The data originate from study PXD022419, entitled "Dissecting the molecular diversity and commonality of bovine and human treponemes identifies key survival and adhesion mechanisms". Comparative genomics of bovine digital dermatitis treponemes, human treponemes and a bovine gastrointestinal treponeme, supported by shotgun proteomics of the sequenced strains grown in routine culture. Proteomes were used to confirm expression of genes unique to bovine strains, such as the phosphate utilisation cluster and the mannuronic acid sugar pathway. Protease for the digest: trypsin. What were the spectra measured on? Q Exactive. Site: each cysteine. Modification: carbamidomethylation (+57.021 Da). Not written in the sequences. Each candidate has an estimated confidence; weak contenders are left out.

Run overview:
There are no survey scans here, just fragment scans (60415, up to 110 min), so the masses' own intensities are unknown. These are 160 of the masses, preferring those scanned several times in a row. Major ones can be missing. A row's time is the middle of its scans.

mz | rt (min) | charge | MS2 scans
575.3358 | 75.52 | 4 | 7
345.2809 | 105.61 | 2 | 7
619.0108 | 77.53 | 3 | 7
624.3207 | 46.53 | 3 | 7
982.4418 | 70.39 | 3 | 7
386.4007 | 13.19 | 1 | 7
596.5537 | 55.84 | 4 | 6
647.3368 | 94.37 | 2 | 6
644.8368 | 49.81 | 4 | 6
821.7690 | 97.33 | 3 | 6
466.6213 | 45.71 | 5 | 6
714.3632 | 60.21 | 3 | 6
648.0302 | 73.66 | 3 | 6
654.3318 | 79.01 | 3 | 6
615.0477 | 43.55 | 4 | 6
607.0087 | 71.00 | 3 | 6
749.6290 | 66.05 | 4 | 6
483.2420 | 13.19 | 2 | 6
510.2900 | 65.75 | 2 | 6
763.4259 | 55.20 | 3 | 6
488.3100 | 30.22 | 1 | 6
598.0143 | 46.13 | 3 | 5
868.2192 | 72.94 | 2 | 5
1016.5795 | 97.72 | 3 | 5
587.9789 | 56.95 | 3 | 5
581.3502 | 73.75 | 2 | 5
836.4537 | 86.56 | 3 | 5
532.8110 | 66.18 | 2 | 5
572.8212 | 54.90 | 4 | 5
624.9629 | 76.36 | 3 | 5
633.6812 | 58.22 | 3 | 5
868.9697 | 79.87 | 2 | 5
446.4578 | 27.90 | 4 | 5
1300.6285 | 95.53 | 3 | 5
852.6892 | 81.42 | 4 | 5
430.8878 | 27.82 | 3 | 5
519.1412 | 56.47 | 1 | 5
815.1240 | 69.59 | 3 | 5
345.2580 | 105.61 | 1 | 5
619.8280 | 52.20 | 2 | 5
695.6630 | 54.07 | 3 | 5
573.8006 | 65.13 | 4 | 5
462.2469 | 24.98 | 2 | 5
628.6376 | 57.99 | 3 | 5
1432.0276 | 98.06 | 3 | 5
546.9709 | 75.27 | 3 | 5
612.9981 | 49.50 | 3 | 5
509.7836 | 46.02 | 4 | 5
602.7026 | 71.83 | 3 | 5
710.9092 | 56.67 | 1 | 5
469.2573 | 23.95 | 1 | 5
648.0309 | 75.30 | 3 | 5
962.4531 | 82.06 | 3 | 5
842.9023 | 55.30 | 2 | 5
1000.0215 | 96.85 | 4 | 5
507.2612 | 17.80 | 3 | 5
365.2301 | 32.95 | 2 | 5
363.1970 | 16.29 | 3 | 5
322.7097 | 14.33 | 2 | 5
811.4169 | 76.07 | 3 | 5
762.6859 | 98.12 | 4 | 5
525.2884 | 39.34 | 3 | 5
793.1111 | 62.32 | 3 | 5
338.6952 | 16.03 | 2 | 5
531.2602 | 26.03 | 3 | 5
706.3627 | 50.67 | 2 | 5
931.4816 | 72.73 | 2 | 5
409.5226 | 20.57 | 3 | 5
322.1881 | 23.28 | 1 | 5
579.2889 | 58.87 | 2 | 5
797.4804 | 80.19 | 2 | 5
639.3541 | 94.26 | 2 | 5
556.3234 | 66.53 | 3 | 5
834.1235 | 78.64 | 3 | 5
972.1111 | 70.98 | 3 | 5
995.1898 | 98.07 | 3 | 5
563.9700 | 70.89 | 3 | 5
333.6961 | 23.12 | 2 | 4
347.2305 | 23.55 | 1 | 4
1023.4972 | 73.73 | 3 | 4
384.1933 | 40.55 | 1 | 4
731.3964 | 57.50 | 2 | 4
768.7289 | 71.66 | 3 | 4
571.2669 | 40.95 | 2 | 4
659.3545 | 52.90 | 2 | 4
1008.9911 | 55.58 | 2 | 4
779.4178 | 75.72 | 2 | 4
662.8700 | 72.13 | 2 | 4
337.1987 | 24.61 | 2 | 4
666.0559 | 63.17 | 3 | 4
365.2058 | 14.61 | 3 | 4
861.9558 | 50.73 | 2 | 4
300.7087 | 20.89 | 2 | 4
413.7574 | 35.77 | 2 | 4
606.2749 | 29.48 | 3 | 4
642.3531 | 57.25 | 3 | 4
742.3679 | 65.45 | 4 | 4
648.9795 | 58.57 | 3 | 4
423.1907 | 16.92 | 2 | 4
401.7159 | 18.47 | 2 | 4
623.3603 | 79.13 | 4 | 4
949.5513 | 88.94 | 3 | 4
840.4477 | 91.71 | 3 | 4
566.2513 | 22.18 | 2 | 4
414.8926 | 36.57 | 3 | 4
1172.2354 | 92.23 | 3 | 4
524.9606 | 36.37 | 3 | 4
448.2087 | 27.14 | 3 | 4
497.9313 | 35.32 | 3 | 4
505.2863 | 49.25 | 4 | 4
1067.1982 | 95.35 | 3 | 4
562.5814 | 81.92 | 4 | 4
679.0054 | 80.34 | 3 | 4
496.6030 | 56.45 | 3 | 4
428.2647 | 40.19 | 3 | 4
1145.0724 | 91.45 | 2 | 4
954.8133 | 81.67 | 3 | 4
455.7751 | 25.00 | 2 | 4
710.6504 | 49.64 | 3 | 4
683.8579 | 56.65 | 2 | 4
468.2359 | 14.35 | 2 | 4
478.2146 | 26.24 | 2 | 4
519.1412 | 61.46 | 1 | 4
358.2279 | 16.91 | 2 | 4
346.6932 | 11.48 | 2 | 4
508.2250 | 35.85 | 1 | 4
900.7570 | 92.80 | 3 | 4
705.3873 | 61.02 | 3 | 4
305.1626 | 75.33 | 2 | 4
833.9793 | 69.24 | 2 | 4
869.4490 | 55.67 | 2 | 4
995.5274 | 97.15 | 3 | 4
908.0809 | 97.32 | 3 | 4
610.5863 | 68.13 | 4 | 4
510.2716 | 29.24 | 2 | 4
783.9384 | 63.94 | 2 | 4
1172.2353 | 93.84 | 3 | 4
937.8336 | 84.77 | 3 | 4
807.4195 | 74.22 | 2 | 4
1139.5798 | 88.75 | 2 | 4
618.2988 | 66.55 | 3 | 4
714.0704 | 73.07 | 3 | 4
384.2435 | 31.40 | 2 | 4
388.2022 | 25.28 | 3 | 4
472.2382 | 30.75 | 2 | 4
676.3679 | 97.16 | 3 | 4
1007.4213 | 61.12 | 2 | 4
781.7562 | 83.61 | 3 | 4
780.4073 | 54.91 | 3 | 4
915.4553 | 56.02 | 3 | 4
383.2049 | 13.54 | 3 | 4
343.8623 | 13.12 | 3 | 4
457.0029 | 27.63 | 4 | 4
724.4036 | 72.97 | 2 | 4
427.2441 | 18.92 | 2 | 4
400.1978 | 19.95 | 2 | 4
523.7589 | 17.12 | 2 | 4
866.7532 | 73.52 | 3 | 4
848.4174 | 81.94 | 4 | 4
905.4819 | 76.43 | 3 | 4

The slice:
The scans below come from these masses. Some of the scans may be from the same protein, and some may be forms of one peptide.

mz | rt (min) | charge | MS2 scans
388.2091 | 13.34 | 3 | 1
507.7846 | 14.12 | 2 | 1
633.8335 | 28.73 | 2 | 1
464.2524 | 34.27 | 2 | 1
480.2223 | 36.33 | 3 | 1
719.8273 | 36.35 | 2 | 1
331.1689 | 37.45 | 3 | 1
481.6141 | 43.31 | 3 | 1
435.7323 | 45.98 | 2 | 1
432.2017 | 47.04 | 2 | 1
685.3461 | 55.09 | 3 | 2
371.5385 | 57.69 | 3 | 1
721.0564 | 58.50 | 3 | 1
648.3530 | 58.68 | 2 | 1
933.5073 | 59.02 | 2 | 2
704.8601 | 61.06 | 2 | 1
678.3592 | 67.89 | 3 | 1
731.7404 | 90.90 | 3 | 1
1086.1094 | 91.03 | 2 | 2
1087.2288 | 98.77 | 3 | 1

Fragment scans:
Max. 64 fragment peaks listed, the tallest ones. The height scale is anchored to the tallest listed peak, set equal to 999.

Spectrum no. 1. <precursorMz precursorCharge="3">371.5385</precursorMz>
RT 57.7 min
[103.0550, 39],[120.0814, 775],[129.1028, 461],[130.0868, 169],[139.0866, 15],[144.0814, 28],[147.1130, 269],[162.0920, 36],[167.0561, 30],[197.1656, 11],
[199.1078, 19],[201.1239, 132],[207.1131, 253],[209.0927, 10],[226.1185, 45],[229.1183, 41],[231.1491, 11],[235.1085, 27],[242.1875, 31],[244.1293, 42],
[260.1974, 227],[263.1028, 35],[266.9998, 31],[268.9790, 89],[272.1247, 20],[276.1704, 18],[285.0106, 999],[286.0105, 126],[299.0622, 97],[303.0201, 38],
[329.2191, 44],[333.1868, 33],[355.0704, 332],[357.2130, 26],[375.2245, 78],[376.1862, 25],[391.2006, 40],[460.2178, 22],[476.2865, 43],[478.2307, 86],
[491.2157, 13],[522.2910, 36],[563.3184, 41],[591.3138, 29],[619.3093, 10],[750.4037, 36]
Call: SFKDLFDLK
Confidence: 99%
Protein: Citrate-sodium symporter (FUT82_10120, A0A0B7H358, Treponema phagedenis)
Ions assigned:
147.1130 y1
260.1974 y2
375.2245 y3
522.2910 y4
750.4037 y6
235.1085 b2
478.2307 b4
591.3138 b5
129.1028 y1-H2O
130.0868 y1-NH3
242.1875 y2-H2O
357.2130 y3-H2O
460.2178 b4-H2O
207.1131 a2
563.3184 a5
201.1239 internal DL-CO
229.1183 internal DL
244.1293 internal KD
263.1028 internal FD
276.1704 internal FK
376.1862 internal DLF
391.2006 internal FKD
491.2157 internal DLFD
120.0814 immonium F

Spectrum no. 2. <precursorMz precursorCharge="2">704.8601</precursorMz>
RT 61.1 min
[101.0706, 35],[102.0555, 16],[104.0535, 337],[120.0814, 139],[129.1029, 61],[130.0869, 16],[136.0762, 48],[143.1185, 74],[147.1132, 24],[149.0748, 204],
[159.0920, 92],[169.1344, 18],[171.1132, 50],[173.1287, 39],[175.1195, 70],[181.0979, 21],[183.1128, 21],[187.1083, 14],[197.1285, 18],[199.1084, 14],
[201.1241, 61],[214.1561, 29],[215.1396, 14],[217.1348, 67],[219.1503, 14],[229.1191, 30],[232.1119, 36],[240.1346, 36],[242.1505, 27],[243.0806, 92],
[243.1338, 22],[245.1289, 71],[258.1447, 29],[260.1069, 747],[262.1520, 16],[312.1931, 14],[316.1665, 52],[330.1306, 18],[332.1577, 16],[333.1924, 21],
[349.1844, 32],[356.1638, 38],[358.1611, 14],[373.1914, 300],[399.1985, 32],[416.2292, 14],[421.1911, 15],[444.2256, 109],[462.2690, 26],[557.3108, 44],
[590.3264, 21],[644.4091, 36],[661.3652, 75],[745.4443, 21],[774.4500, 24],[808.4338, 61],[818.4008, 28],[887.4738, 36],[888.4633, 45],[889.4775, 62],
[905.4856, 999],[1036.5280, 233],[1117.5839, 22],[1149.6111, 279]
Call: MQLMPFAQISSR
Confidence: 99%
Protein: Citrate-sodium symporter (FUT82_10120, A0A0B7H358, Treponema phagedenis)
Ions assigned:
175.1195 y1
262.1520 y2
349.1844 y3
462.2690 y4
590.3264 y5
661.3652 y6
808.4338 y7
905.4856 y8
1036.5280 y9
1149.6111 y10
260.1069 b2
373.1914 b3
332.1577 y3-NH3
887.4738 y8-H2O
888.4633 y8-NH3
243.0806 b2-NH3
356.1638 b3-NH3
232.1119 a2
173.1287 internal IS-CO
183.1128 internal IS-H2O
201.1241 internal IS
214.1561 internal QL-CO
217.1348 internal PF-CO
242.1505 internal QL
245.1289 internal PF
316.1665 internal PFA
444.2256 internal PFAQ
557.3108 internal PFAQI
101.0706 immonium Q
104.0535 immonium M
120.0814 immonium F

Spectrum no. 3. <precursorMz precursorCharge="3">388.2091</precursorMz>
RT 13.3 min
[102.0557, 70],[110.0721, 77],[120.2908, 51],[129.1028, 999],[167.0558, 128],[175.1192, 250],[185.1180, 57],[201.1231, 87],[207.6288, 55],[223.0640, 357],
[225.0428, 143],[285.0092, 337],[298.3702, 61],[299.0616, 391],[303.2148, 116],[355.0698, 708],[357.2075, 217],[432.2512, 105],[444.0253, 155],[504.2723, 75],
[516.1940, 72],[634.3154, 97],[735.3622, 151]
Call: AKLDTSDEKR
Confidence: 98%
Protein: DNA topoisomerase IV subunit A (FUT82_06155, A0AAE6M6J4, Treponema phagedenis)
Ions assigned:
175.1192 y1
303.2148 y2
634.3154 y5
735.3622 y6
207.6288 y3-H2O²⁺
102.0557 immonium E

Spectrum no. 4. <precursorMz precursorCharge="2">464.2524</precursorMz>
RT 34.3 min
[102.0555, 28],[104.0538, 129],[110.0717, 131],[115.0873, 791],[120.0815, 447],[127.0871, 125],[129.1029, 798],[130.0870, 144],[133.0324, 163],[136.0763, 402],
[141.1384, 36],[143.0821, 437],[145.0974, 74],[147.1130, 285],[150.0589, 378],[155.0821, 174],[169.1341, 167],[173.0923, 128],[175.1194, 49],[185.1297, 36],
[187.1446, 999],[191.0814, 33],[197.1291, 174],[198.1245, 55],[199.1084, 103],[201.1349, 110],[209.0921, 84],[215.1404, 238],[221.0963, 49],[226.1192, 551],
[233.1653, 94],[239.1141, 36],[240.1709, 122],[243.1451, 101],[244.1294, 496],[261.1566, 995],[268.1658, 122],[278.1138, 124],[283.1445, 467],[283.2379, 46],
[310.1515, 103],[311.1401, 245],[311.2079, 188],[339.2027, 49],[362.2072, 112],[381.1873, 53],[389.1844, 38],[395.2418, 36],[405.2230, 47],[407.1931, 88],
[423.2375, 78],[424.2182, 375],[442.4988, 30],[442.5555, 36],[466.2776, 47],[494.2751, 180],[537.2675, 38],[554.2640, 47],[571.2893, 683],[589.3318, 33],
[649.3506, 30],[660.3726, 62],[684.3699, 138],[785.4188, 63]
Call: AATIFYNK
Confidence: 99%
Protein: Citrate-sodium symporter (FUT82_10120, A0A0B7H358, Treponema phagedenis)
Ions assigned:
147.1130 y1
261.1566 y2
424.2182 y3
571.2893 y4
684.3699 y5
785.4188 y6
143.0821 b2
244.1294 b3
129.1029 y1-H2O
130.0870 y1-NH3
243.1451 y2-H2O
407.1931 y3-NH3
554.2640 y4-NH3
226.1192 b3-H2O
339.2027 b4-H2O
115.0873 a2
145.0974 internal AT-CO
155.0821 internal AT-H2O
173.0923 internal AT
187.1446 internal TI-CO
197.1291 internal TI-H2O
215.1404 internal TI
278.1138 internal YN
283.1445 internal FY-CO
311.1401 internal FY
362.2072 internal TIF
120.0815 immonium F
136.0763 immonium Y

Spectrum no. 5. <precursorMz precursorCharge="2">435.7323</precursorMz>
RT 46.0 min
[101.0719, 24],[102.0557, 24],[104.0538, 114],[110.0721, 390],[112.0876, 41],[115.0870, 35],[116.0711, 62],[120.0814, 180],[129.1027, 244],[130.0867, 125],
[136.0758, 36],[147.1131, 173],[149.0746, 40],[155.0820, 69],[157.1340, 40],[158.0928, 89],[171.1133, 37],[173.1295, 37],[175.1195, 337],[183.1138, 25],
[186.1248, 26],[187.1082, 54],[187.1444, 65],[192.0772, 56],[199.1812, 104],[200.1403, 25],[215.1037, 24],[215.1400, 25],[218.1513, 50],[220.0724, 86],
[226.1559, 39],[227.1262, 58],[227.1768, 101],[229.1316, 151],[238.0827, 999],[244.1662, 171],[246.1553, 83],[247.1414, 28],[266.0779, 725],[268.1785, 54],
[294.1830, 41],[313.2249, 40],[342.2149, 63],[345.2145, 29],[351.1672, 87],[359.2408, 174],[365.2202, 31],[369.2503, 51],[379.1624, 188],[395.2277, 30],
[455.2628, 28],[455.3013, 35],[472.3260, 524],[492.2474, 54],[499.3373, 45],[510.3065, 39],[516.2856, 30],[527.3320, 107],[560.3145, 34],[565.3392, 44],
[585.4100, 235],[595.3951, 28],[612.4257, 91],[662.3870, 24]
Call: MQVFFAK
Confidence: 90%
Protein: Citrate-sodium symporter (FUT82_10120, A0A0B7H358, Treponema phagedenis)
Ions assigned:
147.1131 y1
218.1513 y2
365.2202 y3
129.1027 y1-H2O
130.0867 y1-NH3
200.1403 y2-H2O
101.0719 immonium Q
104.0538 immonium M
120.0814 immonium F

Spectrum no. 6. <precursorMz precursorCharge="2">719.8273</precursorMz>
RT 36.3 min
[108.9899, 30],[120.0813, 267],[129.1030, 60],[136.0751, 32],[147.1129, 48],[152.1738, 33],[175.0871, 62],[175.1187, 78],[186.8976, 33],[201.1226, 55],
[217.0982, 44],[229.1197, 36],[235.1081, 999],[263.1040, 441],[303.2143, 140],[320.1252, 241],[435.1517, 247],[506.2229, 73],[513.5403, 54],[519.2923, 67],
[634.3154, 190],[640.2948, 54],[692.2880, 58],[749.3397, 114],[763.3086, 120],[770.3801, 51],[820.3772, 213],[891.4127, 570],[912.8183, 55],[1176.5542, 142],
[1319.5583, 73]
Call: DFGDIAADDTDRK
Confidence: 99%
Protein: C4-type zinc finger protein, DksA/TraR family (FUT82_03930, A0A0B7GXE2, Treponema phagedenis)
Ions assigned:
147.1129 y1
303.2143 y2
519.2923 y4
634.3154 y5
749.3397 y6
820.3772 y7
891.4127 y8
1176.5542 y11
263.1040 b2
320.1252 b3
435.1517 b4
129.1030 y1-H2O
235.1081 a2
201.1226 internal DI-CO
229.1197 internal DI
120.0813 immonium F

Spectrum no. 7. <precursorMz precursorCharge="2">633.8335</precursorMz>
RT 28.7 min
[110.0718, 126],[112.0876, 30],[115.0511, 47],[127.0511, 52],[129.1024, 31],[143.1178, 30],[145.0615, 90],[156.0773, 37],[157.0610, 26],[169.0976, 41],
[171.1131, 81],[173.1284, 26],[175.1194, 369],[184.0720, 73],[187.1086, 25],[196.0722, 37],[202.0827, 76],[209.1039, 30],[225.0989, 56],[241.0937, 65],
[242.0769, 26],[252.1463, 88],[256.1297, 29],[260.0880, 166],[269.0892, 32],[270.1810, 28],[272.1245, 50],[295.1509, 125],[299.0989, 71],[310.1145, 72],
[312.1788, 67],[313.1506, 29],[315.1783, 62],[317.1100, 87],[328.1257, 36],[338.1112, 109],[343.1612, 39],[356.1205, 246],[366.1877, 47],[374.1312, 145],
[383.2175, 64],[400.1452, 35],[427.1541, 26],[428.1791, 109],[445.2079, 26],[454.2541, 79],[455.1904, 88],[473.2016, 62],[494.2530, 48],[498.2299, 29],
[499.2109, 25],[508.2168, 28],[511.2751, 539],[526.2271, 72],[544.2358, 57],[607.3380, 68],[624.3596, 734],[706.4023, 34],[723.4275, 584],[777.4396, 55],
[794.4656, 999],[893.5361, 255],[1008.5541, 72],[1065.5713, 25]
Call: GGSGDVAVLGAAHR
Confidence: 99%
Protein: Citrate-sodium symporter (FUT82_10120, A0A0B7H358, Treponema phagedenis)
Ions assigned:
175.1194 y1
312.1788 y2
383.2175 y3
454.2541 y4
511.2751 y5
624.3596 y6
723.4275 y7
794.4656 y8
893.5361 y9
1008.5541 y10
115.0511 b2
202.0827 b3
374.1312 b5
473.2016 b6
544.2358 b7
295.1509 y2-NH3
366.1877 y3-NH3
494.2530 y5-NH3
607.3380 y6-NH3
706.4023 y7-NH3
777.4396 y8-NH3
184.0720 b3-H2O
241.0937 b4-H2O
356.1205 b5-H2O
455.1904 b6-H2O
526.2271 b7-H2O
445.2079 a6
127.0511 internal GS-H2O
143.1178 internal VA-CO
145.0615 internal GS
171.1131 internal VA
209.1039 internal AH
242.0769 internal SGD-H2O
260.0880 internal SGD
270.1810 internal VAV
272.1245 internal GDV
317.1100 internal GSGD
343.1612 internal GDVA
110.0718 immonium H
112.0876 immonium R-NH3

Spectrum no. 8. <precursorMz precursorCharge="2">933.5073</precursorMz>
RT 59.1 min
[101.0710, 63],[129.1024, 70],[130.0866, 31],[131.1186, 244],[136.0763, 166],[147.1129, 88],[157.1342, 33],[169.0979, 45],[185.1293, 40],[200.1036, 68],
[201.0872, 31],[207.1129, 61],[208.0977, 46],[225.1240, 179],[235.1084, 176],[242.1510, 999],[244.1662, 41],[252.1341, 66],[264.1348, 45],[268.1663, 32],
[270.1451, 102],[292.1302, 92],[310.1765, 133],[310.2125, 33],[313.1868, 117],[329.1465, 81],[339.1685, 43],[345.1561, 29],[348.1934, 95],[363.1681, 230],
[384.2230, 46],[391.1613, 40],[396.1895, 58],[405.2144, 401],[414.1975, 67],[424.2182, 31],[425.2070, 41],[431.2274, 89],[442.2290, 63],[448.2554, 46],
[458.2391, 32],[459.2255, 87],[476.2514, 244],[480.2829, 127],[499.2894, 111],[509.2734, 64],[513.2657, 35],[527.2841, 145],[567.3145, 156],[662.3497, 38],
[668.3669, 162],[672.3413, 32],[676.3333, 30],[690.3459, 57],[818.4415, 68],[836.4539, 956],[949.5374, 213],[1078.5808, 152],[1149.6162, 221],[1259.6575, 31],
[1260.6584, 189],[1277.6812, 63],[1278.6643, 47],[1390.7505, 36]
Call: IQYAIQAELPATSGLYK
Confidence: 99%
Protein: Lipoprotein (FUT82_03590, A0A0B7GY65, Treponema phagedenis)
Ions assigned:
147.1129 y1
310.1765 y2
480.2829 y4
567.3145 y5
668.3669 y6
836.4539 y8
949.5374 y9
1078.5808 y10
1149.6162 y11
1277.6812 y12
1390.7505 y13
242.1510 b2
405.2144 b3
476.2514 b4
129.1024 y1-H2O
130.0866 y1-NH3
818.4415 y8-H2O
1259.6575 y12-H2O
1260.6584 y12-NH3
225.1240 b2-NH3
458.2391 b4-H2O
459.2255 b4-NH3
448.2554 a4
157.1342 internal AI-CO
169.0979 internal PA
185.1293 internal AI
200.1036 internal QA
201.0872 internal AE
207.1129 internal YA-CO
235.1084 internal YA
252.1341 internal PAT-H2O
264.1348 internal QY-CO
270.1451 internal PAT
292.1302 internal QY
313.1868 internal AIQ
329.1465 internal QAE
348.1934 internal YAI
363.1681 internal QYA
384.2230 internal AIQA
414.1975 internal PATSG
442.2290 internal IQAE
527.2841 internal PATSGL
101.0710 immonium Q
136.0763 immonium Y

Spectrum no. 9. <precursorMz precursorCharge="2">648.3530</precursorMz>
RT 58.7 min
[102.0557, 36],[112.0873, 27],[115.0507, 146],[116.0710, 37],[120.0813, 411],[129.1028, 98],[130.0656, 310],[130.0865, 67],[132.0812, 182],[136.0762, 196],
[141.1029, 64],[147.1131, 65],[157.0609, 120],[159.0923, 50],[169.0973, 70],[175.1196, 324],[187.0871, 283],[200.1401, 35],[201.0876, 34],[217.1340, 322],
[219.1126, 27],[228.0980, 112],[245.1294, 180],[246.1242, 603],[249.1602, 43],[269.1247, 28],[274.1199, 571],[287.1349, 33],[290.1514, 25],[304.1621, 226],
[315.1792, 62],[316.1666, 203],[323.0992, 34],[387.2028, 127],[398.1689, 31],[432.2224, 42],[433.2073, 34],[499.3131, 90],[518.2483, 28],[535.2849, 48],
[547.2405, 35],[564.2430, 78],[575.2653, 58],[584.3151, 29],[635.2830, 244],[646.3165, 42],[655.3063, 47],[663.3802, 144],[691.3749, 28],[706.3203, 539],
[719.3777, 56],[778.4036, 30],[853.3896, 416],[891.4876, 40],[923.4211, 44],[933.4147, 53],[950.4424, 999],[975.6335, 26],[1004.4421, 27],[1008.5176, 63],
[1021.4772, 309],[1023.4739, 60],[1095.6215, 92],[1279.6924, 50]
Call: unassigned
Seems to contain ions of: SWAPFAAMEER, charge 2, m/z 647.80; its peaks: y1 175.1196, b2 274.1199, y2 304.1621, y3 433.2073, y4 564.2430, y5 635.2830, y6 706.3203, y7 853.3896, y8 950.4424, y9 1021.4772

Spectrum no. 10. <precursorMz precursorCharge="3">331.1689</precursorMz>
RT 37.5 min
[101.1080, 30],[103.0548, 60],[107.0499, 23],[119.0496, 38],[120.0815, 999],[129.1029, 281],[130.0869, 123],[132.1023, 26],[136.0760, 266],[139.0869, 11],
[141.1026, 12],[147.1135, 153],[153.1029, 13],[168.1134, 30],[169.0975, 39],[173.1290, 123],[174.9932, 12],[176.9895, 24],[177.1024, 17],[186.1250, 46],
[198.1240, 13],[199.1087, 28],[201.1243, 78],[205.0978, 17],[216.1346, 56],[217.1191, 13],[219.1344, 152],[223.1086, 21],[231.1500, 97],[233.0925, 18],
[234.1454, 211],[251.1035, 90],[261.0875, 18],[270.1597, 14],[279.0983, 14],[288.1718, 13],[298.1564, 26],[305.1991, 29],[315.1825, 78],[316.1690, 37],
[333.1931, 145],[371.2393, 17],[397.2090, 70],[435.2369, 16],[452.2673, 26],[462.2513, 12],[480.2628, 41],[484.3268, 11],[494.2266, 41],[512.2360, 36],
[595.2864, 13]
Call: KGFFDYSK
Confidence: 99%
Protein: 3-hydroxybutyryl-CoA dehydrogenase (hbd, A0A0B7GU11, Treponema phagedenis)
Ions assigned:
147.1135 y1
234.1454 y2
397.2090 y3
199.1087 y3²⁺
512.2360 y4
186.1250 b2
333.1931 b3
480.2628 b4
595.2864 b5
129.1029 y1-H2O
130.0869 y1-NH3
216.1346 y2-H2O
217.1191 y2-NH3
494.2266 y4-H2O
168.1134 b2-H2O
169.0975 b2-NH3
315.1825 b3-H2O
316.1690 b3-NH3
462.2513 b4-H2O
101.1080 a1
305.1991 a3
452.2673 a4
177.1024 internal GF-CO
205.0978 internal GF
223.1086 internal YS-CO
233.0925 internal YS-H2O
251.1035 internal YS
279.0983 internal DY
120.0815 immonium F
136.0760 immonium Y

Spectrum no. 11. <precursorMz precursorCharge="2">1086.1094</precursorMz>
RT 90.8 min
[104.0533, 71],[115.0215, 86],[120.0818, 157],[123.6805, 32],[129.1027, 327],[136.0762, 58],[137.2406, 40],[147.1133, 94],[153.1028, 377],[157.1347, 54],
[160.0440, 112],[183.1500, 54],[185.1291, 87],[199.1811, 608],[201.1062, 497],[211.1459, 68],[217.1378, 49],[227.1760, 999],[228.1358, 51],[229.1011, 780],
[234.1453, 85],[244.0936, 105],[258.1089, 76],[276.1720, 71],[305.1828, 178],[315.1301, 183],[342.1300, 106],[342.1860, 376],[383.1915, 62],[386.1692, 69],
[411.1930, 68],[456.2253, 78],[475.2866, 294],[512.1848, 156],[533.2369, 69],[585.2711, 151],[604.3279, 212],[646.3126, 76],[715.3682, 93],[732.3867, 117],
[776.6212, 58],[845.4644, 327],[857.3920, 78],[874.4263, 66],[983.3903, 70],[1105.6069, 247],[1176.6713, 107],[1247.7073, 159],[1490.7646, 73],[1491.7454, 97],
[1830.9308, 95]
Call: ILIPMINEAAFILQEGIASK
Confidence: 90%
Protein: 3-hydroxybutyryl-CoA dehydrogenase (hbd, A0A0B7GU11, Treponema phagedenis)
Ions assigned:
147.1133 y1
234.1453 y2
305.1828 y3
475.2866 y5
604.3279 y6
732.3867 y7
845.4644 y8
1105.6069 y10
1176.6713 y11
1247.7073 y12
1490.7646 y14
227.1760 b2
129.1027 y1-H2O
715.3682 y7-NH3
199.1811 a2
157.1347 internal IA-CO
183.1500 internal IP-CO
185.1291 internal IA
201.1062 internal PM-CO
211.1459 internal IP
228.1358 internal IN
229.1011 internal PM
244.0936 internal NE
258.1089 internal QE
315.1301 internal NEA
342.1860 internal IPM
386.1692 internal NEAA
456.2253 internal PMIN
585.2711 internal PMINE
104.0533 immonium M
120.0818 immonium F

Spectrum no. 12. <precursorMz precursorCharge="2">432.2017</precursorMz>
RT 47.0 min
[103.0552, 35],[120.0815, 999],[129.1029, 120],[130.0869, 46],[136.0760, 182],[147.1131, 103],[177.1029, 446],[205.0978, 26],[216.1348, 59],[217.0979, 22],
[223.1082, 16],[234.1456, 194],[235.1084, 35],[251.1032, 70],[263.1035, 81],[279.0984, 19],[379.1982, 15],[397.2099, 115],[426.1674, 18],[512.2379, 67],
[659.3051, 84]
Against scan 10, this peptide measures about 128.10 Da lighter. Shared peaks include that scan's y1, y2, y3 and y4. Moved by the same mass: scan 10's b3 to 205.0978 (b2 here).
Call: GFFDYSK
Confidence: 99%
Protein: 3-hydroxybutyryl-CoA dehydrogenase (hbd, A0A0B7GU11, Treponema phagedenis)
Ions assigned:
147.1131 y1
234.1456 y2
397.2099 y3
512.2379 y4
659.3051 y5
205.0978 b2
129.1029 y1-H2O
130.0869 y1-NH3
216.1348 y2-H2O
379.1982 y3-H2O
177.1029 a2
223.1082 internal YS-CO
235.1084 internal FD-CO
251.1032 internal YS
263.1035 internal FD
279.0984 internal DY
426.1674 internal FDY
120.0815 immonium F
136.0760 immonium Y

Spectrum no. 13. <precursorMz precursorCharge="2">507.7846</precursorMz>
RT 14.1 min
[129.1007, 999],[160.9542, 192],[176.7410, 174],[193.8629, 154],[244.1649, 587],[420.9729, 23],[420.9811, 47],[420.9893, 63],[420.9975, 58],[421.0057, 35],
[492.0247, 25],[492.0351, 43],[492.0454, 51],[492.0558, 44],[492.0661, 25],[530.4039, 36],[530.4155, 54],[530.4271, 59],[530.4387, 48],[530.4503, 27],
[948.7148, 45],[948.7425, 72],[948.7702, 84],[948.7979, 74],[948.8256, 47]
Call: KLNESQAPK
Confidence: 40%
Protein: Immunoglobulin G-binding protein A (spa, P38507, Staphylococcus aureus), a common contaminant, if the peptide is right
Ions assigned:
244.1649 y2
129.1007 y1-H2O

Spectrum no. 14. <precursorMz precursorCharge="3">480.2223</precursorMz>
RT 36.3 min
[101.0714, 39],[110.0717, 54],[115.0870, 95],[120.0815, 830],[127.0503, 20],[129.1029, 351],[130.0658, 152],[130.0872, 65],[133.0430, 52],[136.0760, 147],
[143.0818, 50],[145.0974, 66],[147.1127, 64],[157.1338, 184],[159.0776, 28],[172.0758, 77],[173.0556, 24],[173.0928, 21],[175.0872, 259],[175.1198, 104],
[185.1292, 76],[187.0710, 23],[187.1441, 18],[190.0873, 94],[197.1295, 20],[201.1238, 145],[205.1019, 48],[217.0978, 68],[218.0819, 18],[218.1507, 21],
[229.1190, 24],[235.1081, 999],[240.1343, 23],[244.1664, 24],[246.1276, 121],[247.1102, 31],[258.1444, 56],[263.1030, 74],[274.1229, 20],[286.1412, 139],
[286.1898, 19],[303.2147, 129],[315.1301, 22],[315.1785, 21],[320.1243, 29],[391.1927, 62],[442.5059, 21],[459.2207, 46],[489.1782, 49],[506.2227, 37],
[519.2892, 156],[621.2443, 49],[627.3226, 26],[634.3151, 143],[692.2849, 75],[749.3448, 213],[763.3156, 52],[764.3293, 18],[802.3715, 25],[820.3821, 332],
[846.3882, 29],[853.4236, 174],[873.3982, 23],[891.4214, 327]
The same neutral mass as scan 6, at another charge and at about the same time. Recurring here: that scan's b3, y1, y2, y4, y5, y6, y7 and y8.
Call: DFGDIAADDTDRK
Confidence: 99%
Protein: C4-type zinc finger protein, DksA/TraR family (FUT82_03930, A0A0B7GXE2, Treponema phagedenis)
Ions assigned:
147.1127 y1
303.2147 y2
519.2892 y4
634.3151 y5
749.3448 y6
820.3821 y7
891.4214 y8
263.1030 b2
320.1243 b3
129.1029 y1-H2O
130.0872 y1-NH3
286.1898 y2-NH3
802.3715 y7-H2O
873.3982 y8-H2O
235.1081 a2
115.0870 internal AA-CO
143.0818 internal AA
157.1338 internal IA-CO
159.0776 internal AD-CO
173.0556 internal GD
185.1292 internal IA
187.0710 internal AD
201.1238 internal DI-CO
229.1190 internal DI
286.1412 internal GDI
120.0815 immonium F

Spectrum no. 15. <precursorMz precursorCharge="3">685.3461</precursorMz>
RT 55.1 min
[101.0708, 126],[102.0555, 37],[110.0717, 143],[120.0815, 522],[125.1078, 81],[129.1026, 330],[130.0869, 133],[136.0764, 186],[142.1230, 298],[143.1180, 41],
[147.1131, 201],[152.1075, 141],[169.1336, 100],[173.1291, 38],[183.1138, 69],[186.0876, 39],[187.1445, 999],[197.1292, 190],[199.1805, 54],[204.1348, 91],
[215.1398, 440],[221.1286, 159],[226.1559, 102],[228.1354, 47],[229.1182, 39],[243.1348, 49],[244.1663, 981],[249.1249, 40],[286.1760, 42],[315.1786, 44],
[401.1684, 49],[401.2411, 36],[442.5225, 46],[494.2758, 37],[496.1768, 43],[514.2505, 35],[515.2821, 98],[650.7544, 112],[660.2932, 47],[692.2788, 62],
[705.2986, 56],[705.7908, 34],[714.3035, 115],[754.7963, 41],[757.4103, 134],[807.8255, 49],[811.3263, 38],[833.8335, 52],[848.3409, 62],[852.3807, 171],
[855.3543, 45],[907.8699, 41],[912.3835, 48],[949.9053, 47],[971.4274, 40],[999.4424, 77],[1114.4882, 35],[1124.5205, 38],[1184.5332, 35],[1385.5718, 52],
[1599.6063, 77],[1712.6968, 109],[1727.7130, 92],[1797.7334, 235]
Call: TLAAHNEDFNAIIEGVDPK
Confidence: 99%
Protein: C4-type zinc finger protein, DksA/TraR family (FUT82_03930, A0A0B7GXE2, Treponema phagedenis)
Ions assigned:
147.1131 y1
244.1663 y2
515.2821 y5
757.4103 y7
215.1398 b2
286.1760 b3
494.2758 b5
852.3807 b8
999.4424 b9
1184.5332 b11
129.1026 y1-H2O
130.0869 y1-NH3
226.1559 y2-H2O
197.1292 b2-H2O
187.1445 a2
186.0876 internal NA
243.1348 internal IE
401.1684 internal EGVD
496.1768 internal HNED
102.0555 immonium E
110.0717 immonium H
120.0815 immonium F

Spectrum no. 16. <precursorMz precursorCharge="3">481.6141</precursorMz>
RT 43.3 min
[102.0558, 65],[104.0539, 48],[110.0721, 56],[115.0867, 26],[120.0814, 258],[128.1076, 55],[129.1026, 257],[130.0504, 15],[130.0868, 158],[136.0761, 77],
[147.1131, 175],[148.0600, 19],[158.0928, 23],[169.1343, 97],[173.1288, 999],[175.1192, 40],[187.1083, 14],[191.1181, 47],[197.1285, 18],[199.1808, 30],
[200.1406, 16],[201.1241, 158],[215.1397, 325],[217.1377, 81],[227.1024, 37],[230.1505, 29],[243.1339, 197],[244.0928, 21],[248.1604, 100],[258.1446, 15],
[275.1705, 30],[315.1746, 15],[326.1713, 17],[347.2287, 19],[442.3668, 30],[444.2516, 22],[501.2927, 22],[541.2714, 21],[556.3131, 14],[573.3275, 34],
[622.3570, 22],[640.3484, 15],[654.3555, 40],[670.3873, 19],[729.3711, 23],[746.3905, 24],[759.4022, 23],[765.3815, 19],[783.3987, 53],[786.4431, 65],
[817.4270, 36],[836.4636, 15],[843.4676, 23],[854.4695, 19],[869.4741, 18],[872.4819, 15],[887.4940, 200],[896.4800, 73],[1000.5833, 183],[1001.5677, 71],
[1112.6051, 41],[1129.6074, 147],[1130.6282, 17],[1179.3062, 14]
Call: SLLELTGRPEVTK
Confidence: 99%
Protein: Lipopolysaccharide transporter LptA (FUT82_04310, A0A0B7GYH7, Treponema phagedenis)
Ions assigned:
147.1131 y1
248.1604 y2
347.2287 y3
573.3275 y5
786.4431 y7
887.4940 y8
444.2516 y8²⁺
1000.5833 y9
1129.6074 y10
201.1241 b2
129.1026 y1-H2O
130.0868 y1-NH3
230.1505 y2-H2O
869.4741 y8-H2O
1112.6051 y10-NH3
556.3131 y10-H2O²⁺
640.3484 b12-NH3²⁺
173.1288 a2
197.1285 internal LT-H2O
215.1397 internal LT
227.1024 internal PE
243.1339 internal LE
326.1713 internal PEV
102.0558 immonium E

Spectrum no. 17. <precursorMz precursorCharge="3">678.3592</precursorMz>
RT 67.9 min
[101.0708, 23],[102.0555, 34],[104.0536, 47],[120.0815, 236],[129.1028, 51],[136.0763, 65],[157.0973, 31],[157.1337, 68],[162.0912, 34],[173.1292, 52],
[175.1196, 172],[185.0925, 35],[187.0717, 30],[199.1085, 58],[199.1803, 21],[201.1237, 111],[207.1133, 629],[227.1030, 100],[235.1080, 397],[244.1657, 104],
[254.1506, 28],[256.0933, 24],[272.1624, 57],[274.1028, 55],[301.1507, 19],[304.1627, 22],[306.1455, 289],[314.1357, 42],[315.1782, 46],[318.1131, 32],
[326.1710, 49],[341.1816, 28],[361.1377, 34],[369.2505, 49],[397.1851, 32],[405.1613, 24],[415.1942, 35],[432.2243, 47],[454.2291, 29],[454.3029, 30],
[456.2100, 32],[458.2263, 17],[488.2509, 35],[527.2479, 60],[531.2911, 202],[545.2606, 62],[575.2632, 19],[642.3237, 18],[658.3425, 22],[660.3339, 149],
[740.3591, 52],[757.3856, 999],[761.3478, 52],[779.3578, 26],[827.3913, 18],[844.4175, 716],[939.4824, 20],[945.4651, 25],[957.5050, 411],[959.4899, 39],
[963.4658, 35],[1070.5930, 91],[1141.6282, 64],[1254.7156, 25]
Call: SFALSGESLAILSPEVQER
Confidence: 99%
Protein: Lipoprotein (FUT82_03590, A0A0B7GY65, Treponema phagedenis)
Ions assigned:
175.1196 y1
304.1627 y2
432.2243 y3
531.2911 y4
660.3339 y5
757.3856 y6
844.4175 y7
957.5050 y8
1070.5930 y9
1141.6282 y10
1254.7156 y11
235.1080 b2
306.1455 b3
779.3578 b8
415.1942 y3-NH3
642.3237 y5-H2O
740.3591 y6-NH3
827.3913 y7-NH3
939.4824 y8-H2O
488.2509 b5-H2O
761.3478 b8-H2O
945.4651 b10-H2O
207.1133 a2
157.0973 internal SP-CO
173.1292 internal LS-CO
185.0925 internal SP
187.0717 internal GE
199.1085 internal PE-CO
201.1237 internal LS
227.1030 internal PE
254.1506 internal ALS-H2O
256.0933 internal SGE-H2O
272.1624 internal ALS
274.1028 internal SGE
314.1357 internal SPE
326.1710 internal PEV
361.1377 internal SGES
454.2291 internal PEVQ
101.0708 immonium Q
102.0555 immonium E
120.0815 immonium F

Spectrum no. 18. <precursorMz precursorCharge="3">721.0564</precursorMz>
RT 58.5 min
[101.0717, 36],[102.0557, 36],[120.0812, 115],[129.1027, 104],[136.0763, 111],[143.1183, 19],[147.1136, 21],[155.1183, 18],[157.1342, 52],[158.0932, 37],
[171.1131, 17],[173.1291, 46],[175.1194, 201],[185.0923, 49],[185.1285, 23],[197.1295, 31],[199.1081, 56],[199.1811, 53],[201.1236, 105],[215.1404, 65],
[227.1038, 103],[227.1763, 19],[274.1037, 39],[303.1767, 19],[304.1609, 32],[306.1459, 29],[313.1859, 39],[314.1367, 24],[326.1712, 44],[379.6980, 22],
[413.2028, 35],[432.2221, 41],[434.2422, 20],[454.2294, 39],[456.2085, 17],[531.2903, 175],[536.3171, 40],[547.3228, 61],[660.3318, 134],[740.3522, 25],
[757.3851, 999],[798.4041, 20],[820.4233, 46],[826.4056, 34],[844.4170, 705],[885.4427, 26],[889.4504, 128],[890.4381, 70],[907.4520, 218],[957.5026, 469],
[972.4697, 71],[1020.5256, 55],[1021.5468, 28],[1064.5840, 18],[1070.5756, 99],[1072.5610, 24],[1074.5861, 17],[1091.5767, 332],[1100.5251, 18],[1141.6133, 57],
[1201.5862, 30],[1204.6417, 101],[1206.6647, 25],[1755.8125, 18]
Relative to scan 17, the neutral mass is about 128.09 Da heavier. Recurring here: scan 17's y3, y4, y5, y6, y7, y8, y9 and y10. Shifted by that mass: scan 17's b3 to 434.2422 (b4 here), b8 to 907.4520 (b9 here).
Call: KSFALSGESLAILSPEVQER
Confidence: 99%
Protein: Lipoprotein (FUT82_03590, A0A0B7GY65, Treponema phagedenis)
Ions assigned:
175.1194 y1
304.1609 y2
432.2221 y3
531.2903 y4
660.3318 y5
757.3851 y6
844.4170 y7
957.5026 y8
1070.5756 y9
1141.6133 y10
434.2422 b4
547.3228 b5
820.4233 b8
907.4520 b9
454.2294 b9²⁺
1020.5256 b10
1091.5767 b11
1204.6417 b12
158.0932 y1-NH3
740.3522 y6-NH3
826.4056 y7-H2O
199.1081 b2-NH3
889.4504 b9-H2O
890.4381 b9-NH3
157.1342 internal AL-CO
173.1291 internal LS-CO
185.0923 internal SP
185.1285 internal AL
199.1811 internal IL-CO
201.1236 internal LS
227.1038 internal PE
227.1763 internal IL
274.1037 internal SGE
306.1459 internal SFA
314.1367 internal SPE
326.1712 internal PEV
413.2028 internal SPEV
101.0717 immonium Q
102.0557 immonium E
120.0812 immonium F

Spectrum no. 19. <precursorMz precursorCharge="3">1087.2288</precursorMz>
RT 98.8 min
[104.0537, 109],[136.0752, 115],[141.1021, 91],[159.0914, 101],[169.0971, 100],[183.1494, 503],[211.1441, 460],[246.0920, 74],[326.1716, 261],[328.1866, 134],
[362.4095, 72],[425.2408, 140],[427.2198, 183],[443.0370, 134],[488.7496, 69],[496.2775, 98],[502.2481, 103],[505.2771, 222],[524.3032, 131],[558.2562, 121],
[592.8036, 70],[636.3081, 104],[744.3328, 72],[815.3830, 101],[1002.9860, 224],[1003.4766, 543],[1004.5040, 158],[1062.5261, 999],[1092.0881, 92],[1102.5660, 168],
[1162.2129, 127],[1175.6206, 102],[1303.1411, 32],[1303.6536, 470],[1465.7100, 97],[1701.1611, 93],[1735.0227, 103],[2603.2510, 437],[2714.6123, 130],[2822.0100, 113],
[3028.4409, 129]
Call: APLDVVMNYVLPIMGGGTGAGAIPLSEMWATK
Confidence: 90%
Protein: Citrate-sodium symporter (FUT82_10120, A0A0B7H358, Treponema phagedenis)
Ions assigned:
505.2771 y4
636.3081 y5
1062.5261 y9
1175.6206 y10
1303.6536 y12
169.0971 b2
496.2775 b5
1003.4766 b9
1102.5660 b10
141.1021 a2
183.1494 internal PL-CO
211.1441 internal PL
246.0920 internal MN
326.1716 internal PLD
328.1866 internal LDV
425.2408 internal PLDV
427.2198 internal PLSE
558.2562 internal PLSEM
104.0537 immonium M
136.0752 immonium Y
159.0914 immonium W

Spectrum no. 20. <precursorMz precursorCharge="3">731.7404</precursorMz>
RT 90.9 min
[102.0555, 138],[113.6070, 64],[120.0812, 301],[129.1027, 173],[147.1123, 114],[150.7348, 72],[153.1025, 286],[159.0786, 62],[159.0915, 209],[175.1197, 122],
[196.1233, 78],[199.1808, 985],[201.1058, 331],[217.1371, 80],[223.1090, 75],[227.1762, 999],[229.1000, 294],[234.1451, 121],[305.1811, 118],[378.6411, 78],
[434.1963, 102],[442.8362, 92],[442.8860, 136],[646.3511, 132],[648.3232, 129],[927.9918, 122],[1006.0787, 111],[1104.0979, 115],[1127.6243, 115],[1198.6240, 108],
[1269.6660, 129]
Call: ILIPMINEAAFILQEGIASK plus a sodium ion in place of a proton (+21.982 Da), site not determined
Confidence: 40%
Protein: 3-hydroxybutyryl-CoA dehydrogenase (hbd, A0A0B7GU11, Treponema phagedenis), if the peptide is right
Ions assigned:
147.1123 y1
234.1451 y2
305.1811 y3
1127.6243 y10
1198.6240 y11
1269.6660 y12
227.1762 b2
129.1027 y1-H2O
199.1808 a2
201.1058 internal PM-CO
229.1000 internal PM
102.0555 immonium E
120.0812 immonium F

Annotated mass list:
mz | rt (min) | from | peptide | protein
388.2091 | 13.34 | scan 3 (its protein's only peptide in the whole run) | AKLDTSDEKR | DNA topoisomerase IV subunit A (A0AAE6M6J4) (rests on one peptide)
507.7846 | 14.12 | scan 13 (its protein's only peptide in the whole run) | KLNESQAPK (only a guess) | spa of Staphylococcus aureus, a contaminant, if the peptide is right (rests on one peptide)
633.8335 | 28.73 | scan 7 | GGSGDVAVLGAAHR | Citrate-sodium symporter (A0A0B7H358)
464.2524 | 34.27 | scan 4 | AATIFYNK | Citrate-sodium symporter (A0A0B7H358)
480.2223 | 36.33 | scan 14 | DFGDIAADDTDRK | C4-type zinc finger protein, DksA/TraR family (A0A0B7GXE2)
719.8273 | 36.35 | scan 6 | DFGDIAADDTDRK | C4-type zinc finger protein, DksA/TraR family (A0A0B7GXE2)
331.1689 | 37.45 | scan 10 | KGFFDYSK | hbd
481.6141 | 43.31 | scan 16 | SLLELTGRPEVTK | Lipopolysaccharide transporter LptA (A0A0B7GYH7)
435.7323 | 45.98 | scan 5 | MQVFFAK | Citrate-sodium symporter (A0A0B7H358)
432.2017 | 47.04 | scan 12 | GFFDYSK | hbd
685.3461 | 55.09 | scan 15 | TLAAHNEDFNAIIEGVDPK | C4-type zinc finger protein, DksA/TraR family (A0A0B7GXE2)
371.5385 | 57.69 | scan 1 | SFKDLFDLK | Citrate-sodium symporter (A0A0B7H358)
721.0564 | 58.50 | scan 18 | KSFALSGESLAILSPEVQER | Lipoprotein (A0A0B7GY65)
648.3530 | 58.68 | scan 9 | unknown | -
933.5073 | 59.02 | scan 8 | IQYAIQAELPATSGLYK | Lipoprotein (A0A0B7GY65)
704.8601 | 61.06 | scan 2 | MQLMPFAQISSR | Citrate-sodium symporter (A0A0B7H358)
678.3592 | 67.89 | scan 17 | SFALSGESLAILSPEVQER | Lipoprotein (A0A0B7GY65)
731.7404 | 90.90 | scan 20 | ILIPMINEAAFILQEGIASK plus a sodium ion in place of a proton (+21.982 Da), site not determined (only a guess) | hbd, if the peptide is right
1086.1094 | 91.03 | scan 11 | ILIPMINEAAFILQEGIASK | hbd
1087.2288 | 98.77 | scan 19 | APLDVVMNYVLPIMGGGTGAGAIPLSEMWATK | Citrate-sodium symporter (A0A0B7H358)

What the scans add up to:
- Scans 1, 2, 4, 5, 7 and 19: 6 peptides of Citrate-sodium symporter (FUT82_10120, A0A0B7H358, Treponema phagedenis). These scans cover residues 5-13, 117-124, 182-213, 342-348 and 416-441 of its 459 residues.
- Scans 6, 14 and 15: 2 peptides of C4-type zinc finger protein, DksA/TraR family (FUT82_03930, A0A0B7GXE2, Treponema phagedenis). These scans cover residues 23-54 of its 120 residues.
- Scans 8, 17 and 18: 3 peptides of Lipoprotein (FUT82_03590, A0A0B7GY65, Treponema phagedenis). These scans cover residues 74-110 of its 151 residues.
- Scans 10, 11 and 12: 3 peptides of 3-hydroxybutyryl-CoA dehydrogenase (hbd, A0A0B7GU11, Treponema phagedenis). These scans cover residues 187-206 and 272-279 of its 279 residues. Scan 20 may belong here too.